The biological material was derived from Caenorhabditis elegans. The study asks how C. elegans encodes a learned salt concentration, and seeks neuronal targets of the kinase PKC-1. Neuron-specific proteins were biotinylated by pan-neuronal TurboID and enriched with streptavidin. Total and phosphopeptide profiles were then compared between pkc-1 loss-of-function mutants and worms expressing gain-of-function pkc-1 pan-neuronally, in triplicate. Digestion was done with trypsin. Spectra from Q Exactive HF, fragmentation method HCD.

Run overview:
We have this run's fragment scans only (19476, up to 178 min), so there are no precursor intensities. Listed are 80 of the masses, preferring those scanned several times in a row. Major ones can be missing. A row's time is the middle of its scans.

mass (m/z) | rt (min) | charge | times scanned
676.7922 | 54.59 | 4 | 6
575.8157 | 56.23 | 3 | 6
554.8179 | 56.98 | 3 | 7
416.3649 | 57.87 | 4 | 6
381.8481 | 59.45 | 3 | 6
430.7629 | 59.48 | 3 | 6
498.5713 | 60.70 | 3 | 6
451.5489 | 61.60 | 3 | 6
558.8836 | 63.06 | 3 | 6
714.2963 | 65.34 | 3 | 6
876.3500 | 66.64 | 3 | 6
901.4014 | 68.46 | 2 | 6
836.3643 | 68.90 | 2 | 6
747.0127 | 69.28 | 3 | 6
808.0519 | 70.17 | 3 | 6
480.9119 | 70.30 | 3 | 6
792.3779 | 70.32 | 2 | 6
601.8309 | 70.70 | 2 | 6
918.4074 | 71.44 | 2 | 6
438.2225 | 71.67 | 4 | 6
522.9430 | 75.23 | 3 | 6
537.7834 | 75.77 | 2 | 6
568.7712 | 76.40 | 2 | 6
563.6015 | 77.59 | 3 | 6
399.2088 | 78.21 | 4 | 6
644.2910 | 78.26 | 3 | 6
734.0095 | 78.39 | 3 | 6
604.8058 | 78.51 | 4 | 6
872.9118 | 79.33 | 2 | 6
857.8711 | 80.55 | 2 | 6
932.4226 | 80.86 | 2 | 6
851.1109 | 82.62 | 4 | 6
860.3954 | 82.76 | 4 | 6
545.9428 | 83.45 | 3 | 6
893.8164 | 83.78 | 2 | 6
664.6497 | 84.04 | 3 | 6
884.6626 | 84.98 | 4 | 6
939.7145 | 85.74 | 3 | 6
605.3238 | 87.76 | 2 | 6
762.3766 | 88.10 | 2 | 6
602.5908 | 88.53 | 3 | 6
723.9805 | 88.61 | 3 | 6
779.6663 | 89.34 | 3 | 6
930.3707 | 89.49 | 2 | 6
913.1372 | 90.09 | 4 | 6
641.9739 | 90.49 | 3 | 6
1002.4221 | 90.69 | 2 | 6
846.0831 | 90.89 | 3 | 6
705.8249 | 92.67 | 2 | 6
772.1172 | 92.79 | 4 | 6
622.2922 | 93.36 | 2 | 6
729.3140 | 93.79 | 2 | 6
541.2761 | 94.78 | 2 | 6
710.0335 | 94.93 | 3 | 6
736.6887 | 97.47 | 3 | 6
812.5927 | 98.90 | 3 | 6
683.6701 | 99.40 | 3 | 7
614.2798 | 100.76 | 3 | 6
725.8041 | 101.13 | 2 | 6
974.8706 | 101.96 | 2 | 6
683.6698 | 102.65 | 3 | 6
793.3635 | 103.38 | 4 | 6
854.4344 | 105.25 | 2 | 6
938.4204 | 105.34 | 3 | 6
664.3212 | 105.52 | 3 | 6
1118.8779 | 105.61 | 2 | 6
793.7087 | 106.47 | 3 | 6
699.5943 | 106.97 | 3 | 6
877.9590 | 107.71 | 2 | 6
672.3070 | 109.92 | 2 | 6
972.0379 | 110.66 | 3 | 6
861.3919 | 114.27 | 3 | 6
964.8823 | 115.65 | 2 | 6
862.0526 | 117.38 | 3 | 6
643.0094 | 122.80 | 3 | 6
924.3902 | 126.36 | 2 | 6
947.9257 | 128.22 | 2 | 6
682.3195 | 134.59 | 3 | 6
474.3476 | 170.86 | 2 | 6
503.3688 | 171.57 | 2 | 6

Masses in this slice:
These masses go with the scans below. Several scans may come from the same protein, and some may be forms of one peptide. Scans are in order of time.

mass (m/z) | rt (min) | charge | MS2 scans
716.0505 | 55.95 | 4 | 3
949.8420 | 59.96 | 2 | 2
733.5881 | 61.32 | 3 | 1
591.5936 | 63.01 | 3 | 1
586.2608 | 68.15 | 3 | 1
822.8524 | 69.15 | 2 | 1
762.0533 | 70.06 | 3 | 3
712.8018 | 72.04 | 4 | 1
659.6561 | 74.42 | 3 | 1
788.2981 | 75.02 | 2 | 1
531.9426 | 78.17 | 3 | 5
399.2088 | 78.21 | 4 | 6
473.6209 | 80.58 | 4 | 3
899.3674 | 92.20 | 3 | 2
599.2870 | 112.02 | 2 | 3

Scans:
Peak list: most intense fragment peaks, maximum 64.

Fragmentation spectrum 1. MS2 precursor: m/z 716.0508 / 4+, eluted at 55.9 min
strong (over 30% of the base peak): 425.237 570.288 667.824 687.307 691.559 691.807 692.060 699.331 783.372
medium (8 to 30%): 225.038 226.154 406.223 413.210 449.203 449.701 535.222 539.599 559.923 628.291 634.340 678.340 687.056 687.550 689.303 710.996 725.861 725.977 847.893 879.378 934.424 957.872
Best hit: KPGGTEET(ph)DGDEDEDNKDSKVESTAK - 85%
Source protein: Piezo-type mechanosensitive ion channel component 1 (pezo-1, A0A061ACU2)
Peak labels:
* 406.223 = y4
* 634.340 = y6 +VE
* 425.237 = y8 2+ +SK
* 725.861 = y13 2+
* 783.372 = y14 2+ +D
* 847.893 = y15 2+ +E
* 226.154 = b2 +KP
* 570.288 = b6
* 699.331 = b7 +E
* 449.203 = b9-H3PO4 2+
* 535.222 = b11-H3PO4 2+
* 957.872 = b18-H3PO4 2+
* 691.559 = parent-H3PO4 4+
* 691.807 = parent-H3PO4 4+ isotope
* 692.060 = parent-H3PO4 4+ 2nd isotope

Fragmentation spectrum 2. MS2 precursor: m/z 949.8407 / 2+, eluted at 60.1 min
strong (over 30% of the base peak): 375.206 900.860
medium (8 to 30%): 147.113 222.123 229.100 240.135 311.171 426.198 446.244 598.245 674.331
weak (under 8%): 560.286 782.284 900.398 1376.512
Best hit: (pyro)-QKADGDDS(ph)DDDNNAPMK - 99%
Source protein: 26S rRNA (cytosine-C(5))-methyltransferase nsun-1 (nsun-1, Q9TYV5)
Peak labels:
* 147.113 = y1 +K
* 375.206 = y3 +PM
* 446.244 = y4 +A
* 560.286 = y5 +N
* 674.331 = y6 +N
* 240.135 = b2 +(pyro)-QK
* 311.171 = b3 +A
* 426.198 = b4 +D
* 598.245 = b6 +GD
* 222.123 = b2-H2O
* 900.860 = parent-H3PO4 2+
* 229.100 = int PM

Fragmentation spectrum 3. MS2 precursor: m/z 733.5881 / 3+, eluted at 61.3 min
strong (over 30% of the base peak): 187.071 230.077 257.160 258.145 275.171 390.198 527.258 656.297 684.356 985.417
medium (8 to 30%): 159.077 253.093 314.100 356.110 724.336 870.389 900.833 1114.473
Best hit: ADNDS(ph)EDEEEDDVEHDQK - 99%
Source protein: Chitin-binding domain protein cbd-1 (cbd-1, O45599)
Peak labels:
* 275.171 = y2 +QK
* 390.198 = y3 +D
* 527.258 = y4 +H
* 656.297 = y5 +E
* 870.389 = y7 +DV
* 985.417 = y8 +D
* 1114.473 = y9 +E
* 187.071 = b2 +AD
* 257.160 = y2-H2O
* 258.145 = y2-NH3
* 900.833 = y15-H3PO4 2+
* 159.077 = a2
* 230.077 = int DN
* 253.093 = int HD

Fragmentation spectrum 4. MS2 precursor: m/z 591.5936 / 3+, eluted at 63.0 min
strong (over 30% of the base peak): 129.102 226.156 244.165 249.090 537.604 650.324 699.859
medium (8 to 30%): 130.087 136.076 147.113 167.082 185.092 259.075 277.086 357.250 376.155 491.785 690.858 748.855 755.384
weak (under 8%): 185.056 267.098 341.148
Best hit: M(ox)EVDS(ph)DEEEKKLPK - 90%
Source protein: HMG box domain-containing protein (hmg-20, Q9XVG8)
Peak labels:
* 147.113 = y1 +K
* 244.165 = y2 +P
* 357.250 = y3 +L
* 748.855 = y12 2+
* 277.086 = b2 +M(ox)E
* 376.155 = b3 +V
* 129.102 = y1-H2O
* 130.087 = y1-NH3
* 226.156 = y2-H2O
* 491.785 = y8-H2O 2+
* 650.324 = y11-H3PO4 2+
* 699.859 = y12-H3PO4 2+
* 259.075 = b2-H2O
* 249.090 = a2

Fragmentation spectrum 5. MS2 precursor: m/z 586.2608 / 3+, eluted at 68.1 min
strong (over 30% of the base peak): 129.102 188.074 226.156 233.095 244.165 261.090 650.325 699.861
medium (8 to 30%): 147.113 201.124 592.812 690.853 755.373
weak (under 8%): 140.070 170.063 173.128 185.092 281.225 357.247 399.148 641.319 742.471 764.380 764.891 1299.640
Against scan 4, this peptide measures about 16.00 Da lighter. The peaks in common include that scan's y1, y2 and y3. Shifted by that mass: scan 4's b2 to 261.090.
Best hit: MEVDS(ph)DEEEKKLPK - 99%
Source protein: HMG box domain-containing protein (hmg-20, Q9XVG8)
Peak labels:
* 147.113 = y1 +K
* 244.165 = y2 +P
* 357.247 = y3 +L
* 261.090 = b2 +ME
* 129.102 = y1-H2O
* 226.156 = y2-H2O
* 592.812 = y10-H3PO4 2+
* 1299.640 = y11-H3PO4
* 650.325 = y11-H3PO4 2+
* 699.861 = y12-H3PO4 2+
* 764.380 = y13-H3PO4 2+
* 233.095 = a2

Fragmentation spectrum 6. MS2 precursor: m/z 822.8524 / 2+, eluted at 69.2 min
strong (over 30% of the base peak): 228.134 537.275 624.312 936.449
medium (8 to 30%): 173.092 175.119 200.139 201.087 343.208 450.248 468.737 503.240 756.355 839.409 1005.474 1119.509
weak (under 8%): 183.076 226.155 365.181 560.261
Best hit: EALNNS(ph)PSQSSFQR - 99%
Source protein: Na(+)/H(+) exchanger protein 7 (pbo-4, G5EBK1)
Peak labels:
* 175.119 = y1 +R
* 450.248 = y3 +FQ
* 537.275 = y4 +S
* 624.312 = y5 +S
* 839.409 = y7 +SQ
* 936.449 = y8 +P
* 468.737 = y8 2+
* 201.087 = b2 +EA
* 1005.474 = y9-H3PO4
* 503.240 = y9-H3PO4 2+
* 1119.509 = y10-H3PO4
* 560.261 = y10-H3PO4 2+
* 183.076 = b2-H2O
* 173.092 = a2
* 200.139 = int LN-CO
* 228.134 = int LN

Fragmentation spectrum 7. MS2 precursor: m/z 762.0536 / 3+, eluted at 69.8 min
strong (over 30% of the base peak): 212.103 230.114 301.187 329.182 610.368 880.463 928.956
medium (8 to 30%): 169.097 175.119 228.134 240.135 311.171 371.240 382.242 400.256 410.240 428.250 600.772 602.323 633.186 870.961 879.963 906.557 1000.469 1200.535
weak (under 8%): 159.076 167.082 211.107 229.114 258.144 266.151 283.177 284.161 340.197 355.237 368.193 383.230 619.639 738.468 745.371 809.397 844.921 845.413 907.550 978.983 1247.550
Best hit: GTAVVPAAGASQGGSS(ph)PAKPAAPVR - 75% / GTAVVPAAGASQGGS(ph)SPAKPAAPVR - 15% / GTAVVPAAGAS(ph)QGGSSPAKPAAPVR - 10%
The site of the modification is ambiguous.
Source protein: C-CAP/cofactor C-like domain-containing protein (cas-1, Q95YA9)
Peak labels for the leading candidate:
* 175.119 = y1 +R
* 371.240 = y3 +PV
* 610.368 = y6 +PAA
* 738.468 = y7 +K
* 906.557 = y9 +PA
* 745.371 = y15 2+
* 809.397 = y17 2+ +GA
* 844.921 = y18 2+ +A
* 928.956 = y20 2+ +PA
* 159.076 = b2 +GT
* 230.114 = b3 +A
* 329.182 = b4 +V
* 428.250 = b5 +V
* 879.963 = y20-H3PO4 2+
* 212.103 = b3-H2O
* 311.171 = b4-H2O
* 410.240 = b5-H2O
* 301.187 = a4
* 400.256 = a5
* 169.097 = int PA
* 240.135 = int PAA
* 368.193 = int PAAGA
* 880.463 = y20-H3PO4 2+ isotope

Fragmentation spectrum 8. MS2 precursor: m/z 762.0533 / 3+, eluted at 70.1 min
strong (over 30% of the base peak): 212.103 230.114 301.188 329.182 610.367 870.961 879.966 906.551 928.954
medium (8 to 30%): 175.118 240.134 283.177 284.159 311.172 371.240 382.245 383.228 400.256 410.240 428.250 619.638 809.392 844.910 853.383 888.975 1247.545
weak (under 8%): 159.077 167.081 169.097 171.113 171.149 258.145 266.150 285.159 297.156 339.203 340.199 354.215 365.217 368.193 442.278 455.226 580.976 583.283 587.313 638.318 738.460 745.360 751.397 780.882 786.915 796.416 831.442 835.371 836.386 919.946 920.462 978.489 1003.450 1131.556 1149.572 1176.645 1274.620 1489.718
Best hit: GTAVVPAAGASQGGSS(ph)PAKPAAPVR - 80% / GTAVVPAAGASQGGS(ph)SPAKPAAPVR - 15%
The site of the modification is ambiguous.
Source protein: C-CAP/cofactor C-like domain-containing protein (cas-1, Q95YA9)
Peak labels for the leading candidate:
* 175.118 = y1 +R
* 371.240 = y3 +PV
* 442.278 = y4 +A
* 610.367 = y6 +PA
* 738.460 = y7 +K
* 906.551 = y9 +PA
* 1274.620 = y13
* 1489.718 = y15 +SQ
* 745.360 = y15 2+
* 780.882 = y16 2+ +A
* 809.392 = y17 2+ +G
* 844.910 = y18 2+ +A
* 928.954 = y20 2+ +PA
* 978.489 = y21 2+ +V
* 159.077 = b2 +GT
* 230.114 = b3 +A
* 329.182 = b4 +V
* 428.250 = b5 +V
* 354.215 = y3-NH3
* 1176.645 = y13-H3PO4
* 831.442 = y19-H3PO4 2+
* 879.966 = y20-H3PO4 2+
* 919.946 = y20-H2O 2+
* 212.103 = b3-H2O
* 311.172 = b4-H2O
* 410.240 = b5-H2O
* 301.188 = a4
* 400.256 = a5
* 169.097 = int PA
* 171.113 = int AV
* 240.134 = int PAA
* 297.156 = int PAAG
* 339.203 = int VPAA
* 368.193 = int PAAGA
* 455.226 = int PAAGAS

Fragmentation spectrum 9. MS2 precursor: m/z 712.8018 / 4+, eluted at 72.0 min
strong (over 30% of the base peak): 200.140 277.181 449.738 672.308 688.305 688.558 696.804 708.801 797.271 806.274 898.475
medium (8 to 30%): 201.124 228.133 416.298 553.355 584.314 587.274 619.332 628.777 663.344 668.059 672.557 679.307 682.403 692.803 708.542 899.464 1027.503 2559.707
Best hit: (ac)-M(ox)NTHNARDSDDES(ph)PLESEEHLKR - 45% / (ac)-M(ox)NTHNARDS(ph)DDESPLESEEHLKR - 20% / (ac)-M(ox)NT(ph)HNARDSDDESPLESEEHLKR - 20%
The site of the modification is ambiguous.
Source protein: Protein pid-4 (pid-4, O44749)
Peak labels for the leading candidate:
* 416.298 = y3 +LKR
* 553.355 = y4 +H
* 277.181 = y4 2+
* 682.403 = y5 +E
* 898.475 = y7 +SE
* 449.738 = y7 2+
* 1027.503 = y8 +E
* 619.332 = y10 2+ +PL
* 806.274 = b13 2+
* 200.140 = y3-NH3 2+
* 797.271 = b13-H2O 2+
* 688.305 = parent-H3PO4 4+
* 696.804 = parent-CH4SO 4+
* 708.542 = parent-NH3 4+
* 688.558 = parent-H3PO4 4+ isotope

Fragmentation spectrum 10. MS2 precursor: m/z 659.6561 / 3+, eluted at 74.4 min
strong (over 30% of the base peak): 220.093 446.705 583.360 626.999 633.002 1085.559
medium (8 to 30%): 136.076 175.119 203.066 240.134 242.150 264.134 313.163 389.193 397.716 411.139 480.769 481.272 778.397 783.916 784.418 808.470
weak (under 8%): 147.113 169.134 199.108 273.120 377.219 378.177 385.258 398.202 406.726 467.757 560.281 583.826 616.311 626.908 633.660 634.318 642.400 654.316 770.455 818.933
Best hit: S(ph)RSPLRN(deam)GEEQGSIPLR - 90%
Source protein: Piezo-type mechanosensitive ion channel component 1 (pezo-1, A0A061ACU2)
Peak labels:
* 175.119 = y1 +R
* 385.258 = y3 +PL
* 642.400 = y6 +GSI
* 770.455 = y7 +Q
* 1085.559 = y10 +GEE
* 783.916 = y14 2+
* 411.139 = b3 +S(ph)RS
* 389.193 = b6 2+ +PLR
* 446.705 = b7 2+ +N(deam)
* 377.219 = y7-NH3 2+
* 313.163 = b3-H3PO4
* 397.716 = b7-H3PO4 2+
* 626.999 = parent-H3PO4 3+
* 273.120 = int QGS
* 784.418 = y14 2+ isotope

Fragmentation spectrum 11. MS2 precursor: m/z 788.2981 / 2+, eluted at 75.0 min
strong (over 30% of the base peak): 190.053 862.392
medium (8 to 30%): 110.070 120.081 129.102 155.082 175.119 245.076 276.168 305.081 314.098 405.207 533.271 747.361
Best hit: (ac)-M(ox)DES(ph)IDDVQETR - 99%
Source protein: RNA polymerase-associated protein CTR9 (ctr-9, Q03560)
Peak labels:
* 175.119 = y1 +R
* 276.168 = y2 +T
* 405.207 = y3 +E
* 533.271 = y4 +Q
* 747.361 = y6 +DV
* 862.392 = y7 +D
* 190.053 = b1 +(ac)-M(ox)
* 305.081 = b2 +D
* 245.076 = int DE

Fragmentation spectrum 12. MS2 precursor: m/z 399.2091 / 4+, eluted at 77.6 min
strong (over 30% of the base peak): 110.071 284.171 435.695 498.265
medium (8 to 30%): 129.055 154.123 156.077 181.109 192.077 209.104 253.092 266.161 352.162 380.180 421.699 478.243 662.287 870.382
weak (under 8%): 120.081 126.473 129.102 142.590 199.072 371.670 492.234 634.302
Best hit: AHDDRFQIIVDHK - 99%
Source protein: 32 kDa beta-galactoside-binding lectin (lec-1, P36573)
Peak labels:
* 284.171 = y2 +HK
* 142.590 = y2 2+
* 498.265 = y4 +VD
* 209.104 = b2 +AH
* 371.670 = b6 2+
* 870.382 = b7 +Q
* 435.695 = b7 2+
* 492.234 = b8 2+ +I
* 129.102 = y1-H2O
* 266.161 = y2-H2O
* 181.109 = a2
* 253.092 = int HD
* 352.162 = int VDH
* 110.071 = Imm-H
* 120.081 = Imm-F

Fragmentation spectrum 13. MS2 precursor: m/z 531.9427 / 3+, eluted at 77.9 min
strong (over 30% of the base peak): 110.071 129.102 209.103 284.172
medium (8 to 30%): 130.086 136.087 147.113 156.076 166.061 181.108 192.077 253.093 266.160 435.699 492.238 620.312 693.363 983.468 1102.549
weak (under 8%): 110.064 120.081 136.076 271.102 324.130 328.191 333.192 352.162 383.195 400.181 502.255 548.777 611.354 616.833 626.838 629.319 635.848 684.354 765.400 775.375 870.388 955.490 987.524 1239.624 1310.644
The same neutral mass as scan 12, at another charge and at about the same time. The peaks in common include scan 12's b2, b7, b7 2+, b8 2+ and y2.
Best hit: AHDDRFQIIVDHK - 99%
Source protein: 32 kDa beta-galactoside-binding lectin (lec-1, P36573)
Peak labels:
* 147.113 = y1 +K
* 284.172 = y2 +H
* 611.354 = y5 +IVD
* 635.848 = y10 2+
* 693.363 = y11 2+ +D
* 209.103 = b2 +AH
* 324.130 = b3 +D
* 870.388 = b7
* 435.699 = b7 2+
* 983.468 = b8 +I
* 492.238 = b8 2+
* 548.777 = b9 2+ +I
* 1310.644 = b11 +VD
* 129.102 = y1-H2O
* 130.086 = y1-NH3
* 266.160 = y2-H2O
* 626.838 = y10-H2O 2+
* 684.354 = y11-H2O 2+
* 181.108 = a2
* 253.093 = int HD
* 352.162 = int VDH
* 110.071 = Imm-H
* 120.081 = Imm-F

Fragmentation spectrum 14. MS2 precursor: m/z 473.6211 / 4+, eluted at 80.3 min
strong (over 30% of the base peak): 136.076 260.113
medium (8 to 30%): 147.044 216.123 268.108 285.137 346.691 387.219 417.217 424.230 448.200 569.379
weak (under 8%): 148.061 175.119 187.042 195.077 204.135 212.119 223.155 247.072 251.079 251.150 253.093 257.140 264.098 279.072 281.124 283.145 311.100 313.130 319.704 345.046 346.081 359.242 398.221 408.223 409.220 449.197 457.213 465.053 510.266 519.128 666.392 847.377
Best hit: unassigned

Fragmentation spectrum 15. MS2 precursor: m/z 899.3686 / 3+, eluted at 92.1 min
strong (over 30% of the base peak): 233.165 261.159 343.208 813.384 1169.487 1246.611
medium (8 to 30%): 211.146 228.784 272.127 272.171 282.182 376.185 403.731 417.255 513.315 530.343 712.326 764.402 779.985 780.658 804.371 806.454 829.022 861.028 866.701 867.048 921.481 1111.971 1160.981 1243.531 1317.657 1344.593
Best hit: LFDS(ph)EDENDKDEEEDFEIKNR - 90%
Source protein: NUC153 domain-containing protein (CELE_K07F5.14, Q21298)
Peak labels:
* 417.255 = y3 +KNR
* 530.343 = y4 +I
* 806.454 = y6 +FE
* 403.731 = y6 2+
* 921.481 = y7 +D
* 712.326 = y11 2+
* 1160.981 = y18 2+
* 261.159 = b2 +LF
* 376.185 = b3 +D
* 513.315 = y4-NH3
* 1111.971 = y18-H3PO4 2+
* 1169.487 = y19-H3PO4 2+
* 233.165 = a2
* 866.701 = parent-H3PO4 3+

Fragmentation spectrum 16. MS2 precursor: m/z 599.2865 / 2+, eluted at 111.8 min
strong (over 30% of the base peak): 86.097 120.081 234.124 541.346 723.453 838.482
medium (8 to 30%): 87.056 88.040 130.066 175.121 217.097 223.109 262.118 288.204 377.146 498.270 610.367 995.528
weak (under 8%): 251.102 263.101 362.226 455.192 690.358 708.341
Best hit: NFDLS(ph)PGVLR - 99%
Source protein: Large ribosomal subunit protein eL6 (rpl-6, P47991)
Peak labels:
* 175.121 = y1 +R
* 288.204 = y2 +L
* 541.346 = y5 +PGV
* 708.341 = y6 +S(ph)
* 262.118 = b2 +NF
* 377.146 = b3 +D
* 610.367 = y6-H3PO4
* 723.453 = y7-H3PO4
* 362.226 = y7-H3PO4 2+
* 838.482 = y8-H3PO4
* 87.056 = a1
* 234.124 = a2
* 263.101 = int FD
* 86.097 = Imm-L/I
* 88.040 = Imm-D
* 120.081 = Imm-F

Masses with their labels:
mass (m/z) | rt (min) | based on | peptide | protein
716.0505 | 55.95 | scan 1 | KPGGTEET(ph)DGDEDEDNKDSKVESTAK | pezo-1
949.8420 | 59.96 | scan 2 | (pyro)-QKADGDDS(ph)DDDNNAPMK | nsun-1
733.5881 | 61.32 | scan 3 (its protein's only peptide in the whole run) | ADNDS(ph)EDEEEDDVEHDQK | cbd-1 (rests on one peptide)
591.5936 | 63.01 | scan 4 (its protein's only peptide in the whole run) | M(ox)EVDS(ph)DEEEKKLPK | hmg-20 (rests on one peptide)
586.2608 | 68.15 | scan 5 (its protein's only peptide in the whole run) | MEVDS(ph)DEEEKKLPK | hmg-20 (rests on one peptide)
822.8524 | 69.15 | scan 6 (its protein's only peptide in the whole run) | EALNNS(ph)PSQSSFQR | pbo-4 (rests on one peptide)
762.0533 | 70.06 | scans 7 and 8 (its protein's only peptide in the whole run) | GTAVVPAAGASQGGSS(ph)PAKPAAPVR (site uncertain) | cas-1 (rests on one peptide)
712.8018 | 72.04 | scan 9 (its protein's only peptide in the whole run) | (ac)-M(ox)NTHNARDSDDES(ph)PLESEEHLKR (site uncertain) | pid-4 (rests on one peptide)
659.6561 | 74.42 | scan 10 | S(ph)RSPLRN(deam)GEEQGSIPLR | pezo-1
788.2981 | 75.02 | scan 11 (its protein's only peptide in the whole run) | (ac)-M(ox)DES(ph)IDDVQETR | ctr-9 (rests on one peptide)
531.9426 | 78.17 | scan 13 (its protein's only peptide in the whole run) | AHDDRFQIIVDHK | lec-1 (rests on one peptide)
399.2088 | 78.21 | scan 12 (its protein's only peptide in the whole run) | AHDDRFQIIVDHK | lec-1 (rests on one peptide)
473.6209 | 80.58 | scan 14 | not assigned | -
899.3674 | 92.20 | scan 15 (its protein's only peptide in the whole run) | LFDS(ph)EDENDKDEEEDFEIKNR | NUC153 domain-containing protein (Q21298) (rests on one peptide)
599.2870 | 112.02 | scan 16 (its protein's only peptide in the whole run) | NFDLS(ph)PGVLR | rpl-6 (rests on one peptide)

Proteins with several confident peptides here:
- Scans 1 and 10: 2 peptides of Piezo-type mechanosensitive ion channel component 1 (pezo-1, A0A061ACU2). These scans cover residues 407-423 and 1483-1508 of its 2442 residues.